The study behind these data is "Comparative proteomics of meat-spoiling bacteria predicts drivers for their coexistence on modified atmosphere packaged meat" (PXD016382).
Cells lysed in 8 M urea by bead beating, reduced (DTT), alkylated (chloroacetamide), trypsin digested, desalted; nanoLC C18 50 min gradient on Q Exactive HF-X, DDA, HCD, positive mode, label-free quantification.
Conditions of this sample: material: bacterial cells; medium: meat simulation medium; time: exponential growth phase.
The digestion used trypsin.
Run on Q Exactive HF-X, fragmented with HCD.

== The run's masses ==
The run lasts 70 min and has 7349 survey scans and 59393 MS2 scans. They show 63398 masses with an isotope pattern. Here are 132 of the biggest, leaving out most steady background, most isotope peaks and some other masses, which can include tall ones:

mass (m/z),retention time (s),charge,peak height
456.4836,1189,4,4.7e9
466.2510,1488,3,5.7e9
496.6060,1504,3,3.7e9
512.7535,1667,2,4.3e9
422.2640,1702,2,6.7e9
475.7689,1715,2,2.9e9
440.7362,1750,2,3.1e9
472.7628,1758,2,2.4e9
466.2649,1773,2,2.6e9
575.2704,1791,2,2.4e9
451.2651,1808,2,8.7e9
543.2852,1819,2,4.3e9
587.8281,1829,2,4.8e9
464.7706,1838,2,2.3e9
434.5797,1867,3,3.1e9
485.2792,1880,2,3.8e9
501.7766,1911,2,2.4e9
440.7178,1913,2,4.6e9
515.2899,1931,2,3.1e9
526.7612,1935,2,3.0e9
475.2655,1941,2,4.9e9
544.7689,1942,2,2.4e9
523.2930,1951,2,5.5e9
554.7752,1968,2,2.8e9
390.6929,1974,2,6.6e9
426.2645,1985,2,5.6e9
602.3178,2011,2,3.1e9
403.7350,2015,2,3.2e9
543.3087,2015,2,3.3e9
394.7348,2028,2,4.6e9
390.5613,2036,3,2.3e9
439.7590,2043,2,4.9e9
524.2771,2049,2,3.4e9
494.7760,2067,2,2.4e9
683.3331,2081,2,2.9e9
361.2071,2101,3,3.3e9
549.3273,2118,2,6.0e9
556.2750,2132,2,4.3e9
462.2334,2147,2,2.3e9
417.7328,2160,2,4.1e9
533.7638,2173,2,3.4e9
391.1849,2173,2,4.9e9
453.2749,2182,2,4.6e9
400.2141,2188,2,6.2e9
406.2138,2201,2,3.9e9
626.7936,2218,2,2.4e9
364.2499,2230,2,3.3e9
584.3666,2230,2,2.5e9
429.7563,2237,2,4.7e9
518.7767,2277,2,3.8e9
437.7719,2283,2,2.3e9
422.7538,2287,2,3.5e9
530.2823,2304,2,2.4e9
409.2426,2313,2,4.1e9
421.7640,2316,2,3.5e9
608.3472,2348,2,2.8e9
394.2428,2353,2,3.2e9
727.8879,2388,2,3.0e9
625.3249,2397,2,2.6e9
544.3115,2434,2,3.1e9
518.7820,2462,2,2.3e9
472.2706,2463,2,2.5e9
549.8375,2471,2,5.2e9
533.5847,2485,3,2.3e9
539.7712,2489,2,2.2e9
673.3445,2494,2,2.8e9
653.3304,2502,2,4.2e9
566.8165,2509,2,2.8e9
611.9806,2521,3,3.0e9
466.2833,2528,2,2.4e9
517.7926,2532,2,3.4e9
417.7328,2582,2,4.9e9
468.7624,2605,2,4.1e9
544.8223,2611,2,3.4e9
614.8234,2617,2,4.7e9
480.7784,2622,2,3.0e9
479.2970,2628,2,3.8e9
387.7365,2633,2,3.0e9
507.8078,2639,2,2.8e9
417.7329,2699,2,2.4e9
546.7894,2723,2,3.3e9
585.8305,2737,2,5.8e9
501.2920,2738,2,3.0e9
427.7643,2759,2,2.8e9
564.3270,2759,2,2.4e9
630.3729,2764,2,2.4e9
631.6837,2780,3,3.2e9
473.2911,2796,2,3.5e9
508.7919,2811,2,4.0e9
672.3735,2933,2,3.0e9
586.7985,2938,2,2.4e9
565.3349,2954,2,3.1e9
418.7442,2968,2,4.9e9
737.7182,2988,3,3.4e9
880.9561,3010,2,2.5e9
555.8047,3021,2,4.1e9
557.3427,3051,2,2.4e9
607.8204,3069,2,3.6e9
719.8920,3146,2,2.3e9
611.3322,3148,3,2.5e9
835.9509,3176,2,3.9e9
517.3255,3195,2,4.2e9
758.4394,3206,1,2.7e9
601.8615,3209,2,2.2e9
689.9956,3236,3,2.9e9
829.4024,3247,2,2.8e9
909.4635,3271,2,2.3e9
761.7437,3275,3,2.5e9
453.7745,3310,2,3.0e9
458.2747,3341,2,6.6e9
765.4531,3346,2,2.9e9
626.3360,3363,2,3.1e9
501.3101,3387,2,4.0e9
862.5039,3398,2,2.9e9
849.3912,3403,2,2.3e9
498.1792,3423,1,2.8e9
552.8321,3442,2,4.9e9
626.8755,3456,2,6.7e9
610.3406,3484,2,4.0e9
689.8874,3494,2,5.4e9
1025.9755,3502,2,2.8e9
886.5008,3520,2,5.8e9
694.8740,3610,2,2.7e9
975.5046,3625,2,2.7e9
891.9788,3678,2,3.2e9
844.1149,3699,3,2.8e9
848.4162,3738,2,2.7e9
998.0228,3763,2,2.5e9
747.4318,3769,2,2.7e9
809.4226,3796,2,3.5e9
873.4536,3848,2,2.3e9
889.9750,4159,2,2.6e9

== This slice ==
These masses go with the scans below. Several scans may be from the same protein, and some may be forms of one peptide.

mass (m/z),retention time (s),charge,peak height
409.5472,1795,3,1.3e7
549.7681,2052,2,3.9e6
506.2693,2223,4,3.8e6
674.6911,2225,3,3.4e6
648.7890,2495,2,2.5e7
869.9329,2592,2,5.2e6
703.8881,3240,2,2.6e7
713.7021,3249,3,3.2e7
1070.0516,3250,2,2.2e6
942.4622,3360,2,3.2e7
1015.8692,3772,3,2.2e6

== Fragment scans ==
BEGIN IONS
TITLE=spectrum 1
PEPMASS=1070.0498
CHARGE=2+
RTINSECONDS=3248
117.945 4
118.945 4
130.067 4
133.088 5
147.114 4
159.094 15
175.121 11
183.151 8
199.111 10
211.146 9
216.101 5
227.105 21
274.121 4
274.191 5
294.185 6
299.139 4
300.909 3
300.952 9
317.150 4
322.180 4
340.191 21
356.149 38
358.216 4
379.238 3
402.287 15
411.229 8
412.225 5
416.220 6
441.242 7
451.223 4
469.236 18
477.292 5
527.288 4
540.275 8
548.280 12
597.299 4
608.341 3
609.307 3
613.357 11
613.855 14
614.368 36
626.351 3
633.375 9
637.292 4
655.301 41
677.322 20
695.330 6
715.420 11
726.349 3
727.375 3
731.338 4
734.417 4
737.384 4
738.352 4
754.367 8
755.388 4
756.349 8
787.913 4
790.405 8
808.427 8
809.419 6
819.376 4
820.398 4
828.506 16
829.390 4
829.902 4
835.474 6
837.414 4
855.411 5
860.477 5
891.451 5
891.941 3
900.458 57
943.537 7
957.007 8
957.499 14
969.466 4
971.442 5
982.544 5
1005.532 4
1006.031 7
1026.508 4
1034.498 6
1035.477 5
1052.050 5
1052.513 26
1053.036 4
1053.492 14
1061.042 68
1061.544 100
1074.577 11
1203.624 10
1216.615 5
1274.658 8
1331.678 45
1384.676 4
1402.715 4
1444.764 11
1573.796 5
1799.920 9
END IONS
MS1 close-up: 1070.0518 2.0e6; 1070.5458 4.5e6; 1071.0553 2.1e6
Call: EPLPEEIGAEMDLTPDKVR
Estimated confidence: almost certain, 99%
Peak assignments:
- y1, 175.121
- y2, 274.191
- y3, 402.287
- y5, 614.368
- y6, 715.420
- y7, 828.506
- y8, 943.537
- y9, 1074.577
- y10, 1203.624
- y11, 1274.658
- y12, 1331.678
- y13, 1444.764
- y14, 1573.796
- y16, 1799.920
- y16²⁺, 900.458
- y17²⁺, 957.007
- y18²⁺, 1005.532
- b2, 227.105
- b3, 340.191
- b6, 695.330
- b7, 808.427
- y16-H2O²⁺, 891.451
- y16-NH3²⁺, 891.941
- b3-H2O, 322.180
- b5-H2O, 548.280
- b6-H2O, 677.322
- b7-H2O, 790.405
- a2, 199.111
- prec-H2O²⁺, 1061.042
- prec-NH3²⁺, 1061.544
- internal-PL-CO, 183.151
- internal-PL, 211.146
- internal-PEE, 356.149
- internal-LPEE, 469.236
- internal-PEEIGA, 597.299
- y18²⁺ iso1, 1006.031

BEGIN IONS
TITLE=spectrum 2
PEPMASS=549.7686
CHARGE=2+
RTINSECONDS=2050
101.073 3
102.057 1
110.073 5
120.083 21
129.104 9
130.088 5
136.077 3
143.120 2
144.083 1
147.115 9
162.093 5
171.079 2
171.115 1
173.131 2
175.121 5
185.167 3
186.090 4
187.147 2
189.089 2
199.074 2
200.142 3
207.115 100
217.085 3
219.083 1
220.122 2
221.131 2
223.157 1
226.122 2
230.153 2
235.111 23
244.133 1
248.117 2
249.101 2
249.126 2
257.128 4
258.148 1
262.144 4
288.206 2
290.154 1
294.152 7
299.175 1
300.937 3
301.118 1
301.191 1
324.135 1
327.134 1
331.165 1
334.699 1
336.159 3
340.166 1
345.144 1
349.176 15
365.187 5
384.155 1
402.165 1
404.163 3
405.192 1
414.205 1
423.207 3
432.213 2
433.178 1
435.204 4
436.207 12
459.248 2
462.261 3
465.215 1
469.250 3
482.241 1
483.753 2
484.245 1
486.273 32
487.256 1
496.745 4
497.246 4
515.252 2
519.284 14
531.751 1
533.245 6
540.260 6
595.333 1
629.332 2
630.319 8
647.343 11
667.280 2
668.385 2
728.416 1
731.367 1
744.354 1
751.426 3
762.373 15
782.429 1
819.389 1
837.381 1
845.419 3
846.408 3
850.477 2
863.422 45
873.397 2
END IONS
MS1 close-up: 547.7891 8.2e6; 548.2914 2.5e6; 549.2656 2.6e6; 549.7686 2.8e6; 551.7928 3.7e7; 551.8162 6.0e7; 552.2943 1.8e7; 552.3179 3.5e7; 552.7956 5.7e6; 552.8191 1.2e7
Call: SFTDQGLSDK at M+1
Estimated confidence: almost certain, 99%
Peak assignments:
- y1, 147.115
- y2, 262.144
- y3, 349.176
- y4, 462.261
- y5, 519.284
- y6, 647.343
- y7, 762.373
- y8, 863.422
- y8²⁺, 432.213
- b2, 235.111
- b3, 336.159
- y1-H2O, 129.104
- y1-NH3, 130.088
- y2-H2O, 244.133
- y3-H2O, 331.165
- y6-H2O, 629.332
- y6-NH3, 630.319
- y8-H2O²⁺, 423.207
- y9-H2O²⁺, 496.745
- b4-H2O, 433.178
- a2, 207.115
- prec-H2O²⁺, 540.260
- internal-GL-CO, 143.120
- internal-GL, 171.115
- internal-QG, 186.090
- internal-TD-CO, 189.089
- internal-TD-H2O, 199.074
- internal-TD, 217.085
- internal-FT-CO, 221.131
- internal-FT, 249.126
- internal-GLS, 258.148
- internal-QGL, 299.175
- internal-DQG, 301.118
- internal-TDQ-H2O, 327.134
- internal-TDQ, 345.144
- internal-TDQG, 402.165
- internal-DQGL, 414.205
- imm Q, 101.073
- imm F, 120.083
- y9-H2O²⁺ iso1, 497.246

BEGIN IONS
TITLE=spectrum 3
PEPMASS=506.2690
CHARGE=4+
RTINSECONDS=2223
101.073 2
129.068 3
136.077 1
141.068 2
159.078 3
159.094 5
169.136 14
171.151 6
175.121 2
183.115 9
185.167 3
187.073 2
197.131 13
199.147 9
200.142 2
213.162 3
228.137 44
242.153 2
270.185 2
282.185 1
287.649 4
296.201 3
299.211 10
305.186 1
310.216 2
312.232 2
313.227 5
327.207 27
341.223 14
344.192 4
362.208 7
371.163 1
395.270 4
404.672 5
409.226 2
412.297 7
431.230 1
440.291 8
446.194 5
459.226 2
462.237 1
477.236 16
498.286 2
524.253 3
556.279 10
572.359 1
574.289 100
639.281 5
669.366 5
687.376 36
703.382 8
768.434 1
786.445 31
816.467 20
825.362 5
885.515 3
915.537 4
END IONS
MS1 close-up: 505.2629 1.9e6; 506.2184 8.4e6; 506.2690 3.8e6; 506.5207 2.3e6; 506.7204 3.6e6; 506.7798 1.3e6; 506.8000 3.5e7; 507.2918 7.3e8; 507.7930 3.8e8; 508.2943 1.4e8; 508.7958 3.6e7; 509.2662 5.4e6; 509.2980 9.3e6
Call: KIVVYPNAGDDYDPATKR
Estimated confidence: about even, 60%
Alternatives: anything else, about even, 40%
Peak assignments:
- y1, 175.121
- y5, 572.359
- y6, 687.376
- y6²⁺, 344.192
- b8, 885.515
- y6-H2O, 669.366
- imm Y, 136.077

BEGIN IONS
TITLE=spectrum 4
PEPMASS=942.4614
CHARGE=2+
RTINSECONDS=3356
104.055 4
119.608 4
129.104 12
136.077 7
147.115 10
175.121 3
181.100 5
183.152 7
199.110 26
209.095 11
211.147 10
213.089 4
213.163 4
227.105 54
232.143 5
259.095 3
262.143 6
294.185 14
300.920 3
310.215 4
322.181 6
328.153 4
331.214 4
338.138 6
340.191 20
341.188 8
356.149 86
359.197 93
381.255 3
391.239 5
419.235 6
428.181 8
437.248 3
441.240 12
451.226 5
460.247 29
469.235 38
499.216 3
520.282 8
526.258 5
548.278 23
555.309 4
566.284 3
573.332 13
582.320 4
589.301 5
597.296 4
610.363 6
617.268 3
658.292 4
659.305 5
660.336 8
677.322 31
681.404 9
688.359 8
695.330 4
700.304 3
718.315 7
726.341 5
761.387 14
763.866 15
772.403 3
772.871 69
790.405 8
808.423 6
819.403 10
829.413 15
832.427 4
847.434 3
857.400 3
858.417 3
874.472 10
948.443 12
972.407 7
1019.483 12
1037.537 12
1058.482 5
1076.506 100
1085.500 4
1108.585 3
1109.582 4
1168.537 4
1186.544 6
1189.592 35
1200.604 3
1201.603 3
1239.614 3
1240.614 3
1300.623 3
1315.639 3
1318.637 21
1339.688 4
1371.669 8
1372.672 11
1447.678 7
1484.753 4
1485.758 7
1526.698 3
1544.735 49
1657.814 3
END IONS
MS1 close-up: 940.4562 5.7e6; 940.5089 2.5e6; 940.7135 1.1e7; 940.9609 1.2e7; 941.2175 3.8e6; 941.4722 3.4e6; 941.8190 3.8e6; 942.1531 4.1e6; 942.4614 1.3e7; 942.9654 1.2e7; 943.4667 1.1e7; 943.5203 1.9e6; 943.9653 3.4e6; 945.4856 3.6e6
Relative to scan 1, this peptide measures about 255.18 Da lighter. Recurring here: scan 1's b2, b3, b6 and b7. Shifted by that mass: scan 1's y3 to 147.115 (y1 here), y5 to 359.197 (y3 here), y6 to 460.247 (y4 here), y7 to 573.332 (y5 here), y8 to 688.359 (y6 here).
Call: EPLPEEIGAEMDLTPDK
Estimated confidence: almost certain, 99%
Peak assignments:
- y1, 147.115
- y2, 262.143
- y3, 359.197
- y4, 460.247
- y5, 573.332
- y6, 688.359
- y7, 819.403
- y8, 948.443
- y9, 1019.483
- y10, 1076.506
- y11, 1189.592
- y12, 1318.637
- y13, 1447.678
- y14, 1544.735
- y14²⁺, 772.871
- y15, 1657.814
- y15²⁺, 829.413
- b2, 227.105
- b3, 340.191
- b4, 437.248
- b5, 566.284
- b6, 695.330
- b7, 808.423
- y1-H2O, 129.104
- y3-H2O, 341.188
- y12-H2O, 1300.623
- y14-H2O²⁺, 763.866
- b2-H2O, 209.095
- b3-H2O, 322.181
- b4-H2O, 419.235
- b5-H2O, 548.278
- b6-H2O, 677.322
- b7-H2O, 790.405
- b8-H2O, 847.434
- a2, 199.110
- internal-PL-CO, 183.152
- internal-PL, 211.147
- internal-PD, 213.089
- internal-EE, 259.095
- internal-PEE-H2O, 338.138
- internal-PEE, 356.149
- internal-LPEE, 469.235
- internal-PEEIG, 526.258
- internal-PEEIGA, 597.296
- imm M, 104.055

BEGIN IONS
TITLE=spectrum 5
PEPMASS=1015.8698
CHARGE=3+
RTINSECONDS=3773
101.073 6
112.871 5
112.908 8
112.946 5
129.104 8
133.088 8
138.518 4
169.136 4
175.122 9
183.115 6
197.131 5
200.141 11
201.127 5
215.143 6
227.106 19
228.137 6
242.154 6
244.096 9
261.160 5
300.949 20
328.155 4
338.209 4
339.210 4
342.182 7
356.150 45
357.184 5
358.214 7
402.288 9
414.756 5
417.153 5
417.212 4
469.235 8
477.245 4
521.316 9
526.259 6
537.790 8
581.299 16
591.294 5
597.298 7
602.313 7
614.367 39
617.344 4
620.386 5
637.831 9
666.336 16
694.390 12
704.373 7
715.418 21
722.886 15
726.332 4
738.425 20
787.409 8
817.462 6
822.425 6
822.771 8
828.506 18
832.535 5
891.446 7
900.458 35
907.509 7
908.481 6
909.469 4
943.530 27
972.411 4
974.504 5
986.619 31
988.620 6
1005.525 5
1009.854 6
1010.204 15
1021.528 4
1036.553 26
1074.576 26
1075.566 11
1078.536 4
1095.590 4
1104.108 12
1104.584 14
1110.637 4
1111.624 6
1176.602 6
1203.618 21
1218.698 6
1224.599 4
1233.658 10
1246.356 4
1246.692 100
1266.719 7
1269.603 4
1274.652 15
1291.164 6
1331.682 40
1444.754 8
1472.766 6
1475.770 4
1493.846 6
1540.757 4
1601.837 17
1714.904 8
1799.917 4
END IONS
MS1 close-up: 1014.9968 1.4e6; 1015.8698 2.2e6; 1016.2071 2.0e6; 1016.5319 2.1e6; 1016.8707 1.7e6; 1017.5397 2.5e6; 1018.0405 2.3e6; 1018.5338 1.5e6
Compared with scan 1, the neutral mass is about 906.50 Da heavier. Shared peaks include that scan's y9, y10, y11, y12, y13, y16, y16²⁺ and y18²⁺. Shifted by that mass: that scan's b3 to 1246.692 (b11 here), b6 to 1601.837 (b14 here), b7 to 1714.904 (b15 here).
Call: [Gln->pyro-Glu]-QLLQDLGREPLPEEIGAEMDLTPDKVR
Estimated confidence: almost certain, 99%
Peak assignments:
- y1, 175.122
- y3, 402.288
- y5, 614.367
- y6, 715.418
- y6²⁺, 358.214
- y7, 828.506
- y7²⁺, 414.756
- y8, 943.530
- y9, 1074.576
- y9²⁺, 537.790
- y10, 1203.618
- y10²⁺, 602.313
- y11, 1274.652
- y11²⁺, 637.831
- y12, 1331.682
- y12²⁺, 666.336
- y13, 1444.754
- y13²⁺, 722.886
- y14²⁺, 787.409
- y16, 1799.917
- y16²⁺, 900.458
- y18²⁺, 1005.525
- y21²⁺, 1176.602
- b3, 338.209
- b5, 581.299
- b6, 694.390
- b8, 907.509
- b9, 1036.553
- b11, 1246.692
- b14, 1601.837
- b15, 1714.904
- y16-H2O²⁺, 891.446
- a2, 197.131
- a11, 1218.698
- prec-H2O³⁺, 1009.854
- prec-NH3³⁺, 1010.204
- internal-LT, 215.143
- internal-EP, 227.106
- internal-LQ, 242.154
- internal-QD, 244.096
- internal-PEE, 356.150
- internal-LQD, 357.184
- internal-LPEE, 469.235
- internal-PEEIG, 526.259
- internal-PEEIGA, 597.298
- imm Q, 101.073

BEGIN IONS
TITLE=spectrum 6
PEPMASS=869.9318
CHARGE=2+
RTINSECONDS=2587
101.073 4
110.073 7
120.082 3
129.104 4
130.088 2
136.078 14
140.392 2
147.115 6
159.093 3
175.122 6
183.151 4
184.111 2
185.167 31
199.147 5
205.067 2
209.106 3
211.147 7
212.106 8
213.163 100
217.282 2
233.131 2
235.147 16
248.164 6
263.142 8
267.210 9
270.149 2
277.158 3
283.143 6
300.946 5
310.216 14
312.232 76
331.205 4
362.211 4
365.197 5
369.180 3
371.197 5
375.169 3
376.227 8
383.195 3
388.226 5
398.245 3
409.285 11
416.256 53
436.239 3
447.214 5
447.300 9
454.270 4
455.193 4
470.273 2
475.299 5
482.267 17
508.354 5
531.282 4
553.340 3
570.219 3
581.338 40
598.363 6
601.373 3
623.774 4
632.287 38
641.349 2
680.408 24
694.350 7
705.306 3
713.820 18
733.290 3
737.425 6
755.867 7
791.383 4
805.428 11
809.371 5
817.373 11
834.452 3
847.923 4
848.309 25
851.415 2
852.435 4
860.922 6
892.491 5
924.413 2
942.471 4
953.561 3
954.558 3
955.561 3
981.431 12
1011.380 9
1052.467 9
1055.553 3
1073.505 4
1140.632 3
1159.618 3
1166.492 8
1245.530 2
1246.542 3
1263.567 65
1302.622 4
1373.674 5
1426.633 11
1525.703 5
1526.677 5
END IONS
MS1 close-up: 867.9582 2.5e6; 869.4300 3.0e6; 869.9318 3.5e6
Call: IVVYPNAGDDYDPATK at M+1
Estimated confidence: almost certain, 99%
Peak assignments:
- y1, 147.115
- y2, 248.164
- y4, 416.256
- y5, 531.282
- y6, 694.350
- y7, 809.371
- y8, 924.413
- y9, 981.431
- y10, 1052.467
- y12, 1263.567
- y12²⁺, 632.287
- y13, 1426.633
- y13²⁺, 713.820
- y14, 1525.703
- b2, 213.163
- b3, 312.232
- b4, 475.299
- y1-H2O, 129.104
- y1-NH3, 130.088
- y4-H2O, 398.245
- y12-NH3, 1246.542
- y12-NH3²⁺, 623.774
- y13-NH3²⁺, 705.306
- a2, 185.167
- a4, 447.300
- prec-NH3²⁺, 860.922
- internal-PN-CO, 184.111
- internal-VV, 199.147
- internal-PN, 212.106
- internal-VY-CO, 235.147
- internal-VY, 263.142
- internal-PAT, 270.149
- internal-PNA, 283.143
- internal-VVY, 362.211
- internal-YPN, 375.169
- internal-PNAGD, 455.193
- imm Y, 136.078

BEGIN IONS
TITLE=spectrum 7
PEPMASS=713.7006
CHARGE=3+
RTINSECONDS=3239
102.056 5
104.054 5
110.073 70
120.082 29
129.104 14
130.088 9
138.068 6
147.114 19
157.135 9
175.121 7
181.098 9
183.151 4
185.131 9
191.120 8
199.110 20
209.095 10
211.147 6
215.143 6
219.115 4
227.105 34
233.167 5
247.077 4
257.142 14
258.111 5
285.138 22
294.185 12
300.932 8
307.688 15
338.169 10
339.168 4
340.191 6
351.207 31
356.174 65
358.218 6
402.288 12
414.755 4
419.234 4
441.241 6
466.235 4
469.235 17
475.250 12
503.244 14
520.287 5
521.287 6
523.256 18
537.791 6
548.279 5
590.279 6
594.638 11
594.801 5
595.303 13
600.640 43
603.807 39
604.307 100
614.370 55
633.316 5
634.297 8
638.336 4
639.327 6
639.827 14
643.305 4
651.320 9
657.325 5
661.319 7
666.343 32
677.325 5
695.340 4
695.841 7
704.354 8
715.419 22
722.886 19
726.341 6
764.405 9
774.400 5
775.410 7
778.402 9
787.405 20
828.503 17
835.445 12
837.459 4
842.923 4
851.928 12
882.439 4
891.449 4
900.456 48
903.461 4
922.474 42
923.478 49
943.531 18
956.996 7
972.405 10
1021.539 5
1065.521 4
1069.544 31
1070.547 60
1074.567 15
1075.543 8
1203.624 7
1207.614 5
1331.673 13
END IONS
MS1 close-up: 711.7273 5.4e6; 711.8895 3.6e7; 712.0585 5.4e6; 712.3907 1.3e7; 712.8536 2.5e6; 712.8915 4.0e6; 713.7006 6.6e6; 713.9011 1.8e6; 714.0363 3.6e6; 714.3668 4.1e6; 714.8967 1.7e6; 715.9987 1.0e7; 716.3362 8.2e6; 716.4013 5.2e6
Same neutral mass as scan 1, in a different charge state and at about the same time. Recurring here: that scan's y6, y7, y8, y9, y10, y12, y16²⁺ and y17²⁺.
Call: EPLPEEIGAEMDLTPDKVR
Estimated confidence: almost certain, 99%
Peak assignments:
- y1, 175.121
- y3, 402.288
- y5, 614.370
- y5²⁺, 307.688
- y6, 715.419
- y7, 828.503
- y7²⁺, 414.755
- y8, 943.531
- y9, 1074.567
- y9²⁺, 537.791
- y10, 1203.624
- y12, 1331.673
- y12²⁺, 666.343
- y13²⁺, 722.886
- y14²⁺, 787.405
- y15²⁺, 851.928
- y16²⁺, 900.456
- y16³⁺, 600.640
- y17²⁺, 956.996
- y17³⁺, 638.336
- b2, 227.105
- b3, 340.191
- b10, 1065.521
- y14-H2O²⁺, 778.402
- y15-H2O²⁺, 842.923
- y16-H2O²⁺, 891.449
- b2-H2O, 209.095
- b4-H2O, 419.234
- b5-H2O, 548.279
- b6-H2O, 677.325
- a1, 102.056
- a2, 199.110
- internal-GAE, 258.111
- internal-LPEE, 469.235
- imm M, 104.054

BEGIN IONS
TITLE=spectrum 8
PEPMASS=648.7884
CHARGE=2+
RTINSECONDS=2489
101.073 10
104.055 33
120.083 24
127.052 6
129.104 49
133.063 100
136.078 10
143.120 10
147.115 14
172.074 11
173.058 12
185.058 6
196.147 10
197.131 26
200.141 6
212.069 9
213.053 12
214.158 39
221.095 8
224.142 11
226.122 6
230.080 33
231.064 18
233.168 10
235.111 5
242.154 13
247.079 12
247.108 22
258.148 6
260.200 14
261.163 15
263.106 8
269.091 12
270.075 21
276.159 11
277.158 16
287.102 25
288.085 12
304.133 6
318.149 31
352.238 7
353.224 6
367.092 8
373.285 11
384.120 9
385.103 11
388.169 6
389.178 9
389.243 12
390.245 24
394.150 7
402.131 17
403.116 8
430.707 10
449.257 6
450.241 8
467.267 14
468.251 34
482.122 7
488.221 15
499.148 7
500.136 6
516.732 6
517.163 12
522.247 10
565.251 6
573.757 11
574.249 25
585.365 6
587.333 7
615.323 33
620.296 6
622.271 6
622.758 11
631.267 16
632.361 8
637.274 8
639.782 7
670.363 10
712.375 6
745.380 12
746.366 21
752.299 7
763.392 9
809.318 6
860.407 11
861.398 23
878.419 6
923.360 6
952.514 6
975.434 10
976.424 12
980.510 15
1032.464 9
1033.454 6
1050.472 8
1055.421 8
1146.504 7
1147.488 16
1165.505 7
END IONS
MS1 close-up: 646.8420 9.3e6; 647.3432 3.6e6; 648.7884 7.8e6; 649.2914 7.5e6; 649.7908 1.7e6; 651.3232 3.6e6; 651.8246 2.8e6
Call: QLKDFMDDGNN
Estimated confidence: almost certain, 99%
Peak assignments:
- y1, 133.063
- y2, 247.108
- y3, 304.133
- y9, 1055.421
- b2, 242.154
- b6, 763.392
- b7, 878.419
- b9, 1050.472
- y2-NH3, 230.080
- y3-NH3, 287.102
- y4-NH3, 402.131
- y5-NH3, 517.163
- b2-H2O, 224.142
- b3-H2O, 352.238
- b3-NH3, 353.224
- b4-H2O, 467.267
- b4-NH3, 468.251
- b5-NH3, 615.323
- b6-H2O, 745.380
- b6-NH3, 746.366
- b7-H2O, 860.407
- b7-NH3, 861.398
- b7-H2O²⁺, 430.707
- b8-H2O, 975.434
- b8-NH3, 976.424
- b8-H2O²⁺, 488.221
- b9-H2O, 1032.464
- b9-H2O²⁺, 516.732
- b10-H2O, 1146.504
- b10-NH3, 1147.488
- b10-H2O²⁺, 573.757
- b10-NH3²⁺, 574.249
- a1, 101.073
- a2, 214.158
- prec-H2O²⁺, 639.782
- internal-GN, 172.074
- internal-DG, 173.058
- internal-DD, 231.064
- internal-DF-CO, 235.111
- internal-MD, 247.079
- internal-DF, 263.106
- internal-DDG, 288.085
- internal-DFM, 394.150
- internal-KDFM, 522.247
- imm M, 104.055
- imm F, 120.083

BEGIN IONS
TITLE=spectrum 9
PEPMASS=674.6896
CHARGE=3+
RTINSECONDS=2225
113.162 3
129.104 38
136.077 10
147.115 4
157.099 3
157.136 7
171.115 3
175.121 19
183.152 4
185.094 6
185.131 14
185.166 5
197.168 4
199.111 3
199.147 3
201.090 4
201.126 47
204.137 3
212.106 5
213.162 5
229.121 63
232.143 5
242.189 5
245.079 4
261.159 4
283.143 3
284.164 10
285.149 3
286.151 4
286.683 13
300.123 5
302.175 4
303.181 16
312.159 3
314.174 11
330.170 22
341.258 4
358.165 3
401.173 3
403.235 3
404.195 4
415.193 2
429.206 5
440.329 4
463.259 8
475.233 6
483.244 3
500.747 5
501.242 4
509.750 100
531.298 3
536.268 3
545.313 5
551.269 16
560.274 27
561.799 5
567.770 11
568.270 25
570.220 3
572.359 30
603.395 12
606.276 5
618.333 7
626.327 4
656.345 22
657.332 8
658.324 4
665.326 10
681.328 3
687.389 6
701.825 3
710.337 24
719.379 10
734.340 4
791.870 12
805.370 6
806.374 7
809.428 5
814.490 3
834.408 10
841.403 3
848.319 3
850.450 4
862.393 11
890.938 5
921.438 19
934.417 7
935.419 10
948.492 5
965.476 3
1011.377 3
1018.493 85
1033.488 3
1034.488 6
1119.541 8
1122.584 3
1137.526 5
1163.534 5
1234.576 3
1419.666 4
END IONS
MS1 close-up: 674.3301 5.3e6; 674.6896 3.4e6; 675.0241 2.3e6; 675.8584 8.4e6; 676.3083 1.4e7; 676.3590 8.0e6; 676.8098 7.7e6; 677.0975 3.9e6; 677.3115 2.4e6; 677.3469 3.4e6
Call: KIVVYPNAGDDYDPATKR
Estimated confidence: almost certain, 99%
Peak assignments:
- y1, 175.121
- y5, 572.359
- y5²⁺, 286.683
- y6, 687.389
- y7, 850.450
- y8, 965.476
- y8²⁺, 483.244
- y10, 1137.526
- y13, 1419.666
- y13²⁺, 710.337
- y14²⁺, 791.870
- y15²⁺, 841.403
- y16²⁺, 890.938
- b2, 242.189
- b3, 341.258
- b4, 440.329
- b5, 603.395
- b7, 814.490
- y13-NH3²⁺, 701.825
- imm Y, 136.077
Likely also present: DLTPSDTSQLDR, charge 2, m/z 674.33; its peaks: b2 229.121, b3 330.170, y3 403.235, y4 531.298, y6 719.379, y7 834.408, y8 921.438, y9 1018.493, y10 1119.541

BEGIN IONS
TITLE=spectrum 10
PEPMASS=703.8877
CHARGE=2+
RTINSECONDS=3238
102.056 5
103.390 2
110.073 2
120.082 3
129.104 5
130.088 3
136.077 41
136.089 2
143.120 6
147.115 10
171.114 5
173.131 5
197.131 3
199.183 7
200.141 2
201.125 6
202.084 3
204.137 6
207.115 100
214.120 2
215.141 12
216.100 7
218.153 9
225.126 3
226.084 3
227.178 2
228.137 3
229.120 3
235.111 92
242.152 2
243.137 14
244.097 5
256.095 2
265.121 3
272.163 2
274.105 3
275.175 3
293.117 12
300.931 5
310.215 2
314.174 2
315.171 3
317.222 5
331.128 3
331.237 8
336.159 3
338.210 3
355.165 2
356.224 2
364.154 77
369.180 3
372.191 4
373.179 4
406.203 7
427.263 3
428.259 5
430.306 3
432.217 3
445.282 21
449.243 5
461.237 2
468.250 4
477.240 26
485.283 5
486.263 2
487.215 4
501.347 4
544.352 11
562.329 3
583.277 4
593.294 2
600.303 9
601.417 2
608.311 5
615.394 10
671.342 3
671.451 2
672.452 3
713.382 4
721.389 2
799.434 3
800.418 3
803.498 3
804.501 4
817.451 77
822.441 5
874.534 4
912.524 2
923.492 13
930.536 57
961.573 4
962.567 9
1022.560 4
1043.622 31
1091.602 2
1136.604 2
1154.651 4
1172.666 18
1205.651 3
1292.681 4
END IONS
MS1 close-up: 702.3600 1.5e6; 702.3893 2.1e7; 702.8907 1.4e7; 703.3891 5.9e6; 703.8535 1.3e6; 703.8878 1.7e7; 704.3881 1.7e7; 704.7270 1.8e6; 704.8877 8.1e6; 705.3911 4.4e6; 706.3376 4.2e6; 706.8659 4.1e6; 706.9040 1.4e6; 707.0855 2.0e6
Call: AYELIDSAVNLAK
Estimated confidence: almost certain, 99%
Peak assignments:
- y1, 147.115
- y2, 218.153
- y3, 331.237
- y4, 445.282
- y5, 544.352
- y6, 615.394
- y8, 817.451
- y9, 930.536
- y10, 1043.622
- y11, 1172.666
- b2, 235.111
- b3, 364.154
- b4, 477.240
- y1-H2O, 129.104
- y1-NH3, 130.088
- y2-H2O, 200.141
- y2-NH3, 201.125
- y4-NH3, 428.259
- y8-H2O, 799.434
- y8-NH3, 800.418
- y9-H2O, 912.524
- y11-H2O, 1154.651
- a2, 207.115
- a3, 336.159
- a4, 449.243
- internal-AV-CO, 143.120
- internal-AV, 171.114
- internal-LI-CO, 199.183
- internal-VN, 214.120
- internal-EL-CO, 215.141
- internal-EL-H2O, 225.126
- internal-LI, 227.178
- internal-NL, 228.137
- internal-ID, 229.120
- internal-EL, 243.137
- internal-DSA-H2O, 256.095
- internal-YE-CO, 265.121
- internal-DSA, 274.105
- internal-YE, 293.117
- internal-ELI-H2O, 338.210
- internal-ELI, 356.224
- internal-SAVN, 372.191
- internal-DSAV, 373.179
- internal-YEL, 406.203
- imm E, 102.056
- imm Y, 136.077
Likely also present: ISNESAMAVALLGK, charge 2, m/z 702.39; its peaks: y2 204.137, b3 315.171, y3 317.222, y4 430.306, y5 501.347, y7 671.451

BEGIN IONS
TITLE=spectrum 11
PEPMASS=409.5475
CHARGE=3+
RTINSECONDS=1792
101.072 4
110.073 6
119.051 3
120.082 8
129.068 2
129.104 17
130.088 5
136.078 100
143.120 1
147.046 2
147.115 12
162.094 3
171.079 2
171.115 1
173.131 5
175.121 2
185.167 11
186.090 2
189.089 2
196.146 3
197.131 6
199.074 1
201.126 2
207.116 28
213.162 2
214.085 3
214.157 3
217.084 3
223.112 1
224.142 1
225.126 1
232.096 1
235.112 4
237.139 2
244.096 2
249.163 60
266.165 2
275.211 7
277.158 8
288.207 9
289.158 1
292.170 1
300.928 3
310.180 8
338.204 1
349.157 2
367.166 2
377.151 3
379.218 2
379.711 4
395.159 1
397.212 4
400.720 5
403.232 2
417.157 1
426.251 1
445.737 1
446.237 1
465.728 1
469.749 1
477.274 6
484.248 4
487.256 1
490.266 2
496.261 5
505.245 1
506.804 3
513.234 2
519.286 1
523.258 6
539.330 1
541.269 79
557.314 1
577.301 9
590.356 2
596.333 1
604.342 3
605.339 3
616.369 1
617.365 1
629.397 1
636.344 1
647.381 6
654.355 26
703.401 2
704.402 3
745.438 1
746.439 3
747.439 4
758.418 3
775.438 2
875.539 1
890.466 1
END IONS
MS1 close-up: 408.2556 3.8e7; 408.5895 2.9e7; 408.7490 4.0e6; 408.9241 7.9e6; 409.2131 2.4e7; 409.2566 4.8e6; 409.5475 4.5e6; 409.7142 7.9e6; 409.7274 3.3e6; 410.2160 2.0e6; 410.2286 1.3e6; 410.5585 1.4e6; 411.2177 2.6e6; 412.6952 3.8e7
Call: SFTDQGLSDKK at M+1
Estimated confidence: almost certain, 99%
Peak assignments:
- y1, 147.115
- y2, 275.211
- y4, 477.274
- y5, 590.356
- y6, 647.381
- y7, 775.438
- y8, 890.466
- y8²⁺, 445.737
- y9²⁺, 496.261
- b2, 235.112
- y1-H2O, 129.104
- y1-NH3, 130.088
- y7-NH3, 758.418
- y7-H2O²⁺, 379.218
- y7-NH3²⁺, 379.711
- y9-H2O²⁺, 487.256
- a2, 207.116
- imm Q, 101.072
- imm F, 120.082
- y8²⁺ iso1, 446.237

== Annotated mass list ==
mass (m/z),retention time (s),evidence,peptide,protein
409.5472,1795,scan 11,SFTDQGLSDKK at M+1,Homocysteine S-methyltransferase (A0ABN1PZZ0)
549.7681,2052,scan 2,SFTDQGLSDK at M+1,Homocysteine S-methyltransferase (A0ABN1PZZ0)
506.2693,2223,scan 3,KIVVYPNAGDDYDPATKR (uncertain),"Homocysteine S-methyltransferase (A0ABN1PZZ0), if the peptide is right"
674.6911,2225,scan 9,KIVVYPNAGDDYDPATKR,Homocysteine S-methyltransferase (A0ABN1PZZ0)
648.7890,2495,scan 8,QLKDFMDDGNN,rpoD
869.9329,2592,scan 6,IVVYPNAGDDYDPATK at M+1,Homocysteine S-methyltransferase (A0ABN1PZZ0)
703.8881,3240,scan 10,AYELIDSAVNLAK,Homocysteine S-methyltransferase (A0ABN1PZZ0)
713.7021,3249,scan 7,EPLPEEIGAEMDLTPDKVR,rpoD
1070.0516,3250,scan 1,EPLPEEIGAEMDLTPDKVR,rpoD
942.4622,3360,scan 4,EPLPEEIGAEMDLTPDK,rpoD
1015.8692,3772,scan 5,[Gln->pyro-Glu]-QLLQDLGREPLPEEIGAEMDLTPDKVR,rpoD

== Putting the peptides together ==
- Scans 1, 4, 5, 7 and 8: 4 peptides of RNA polymerase sigma factor SigA (rpoD, A0A9Q3SYI3). These scans cover residues 285-311 and 422-432 of its 432 residues.
- Scans 2, 6, 9, 10 and 11: 5 peptides of Homocysteine S-methyltransferase (C122C_1879, A0ABN1PZZ0). These scans cover residues 73-96 and 241-258 of its 306 residues. Scan 3 may belong here too.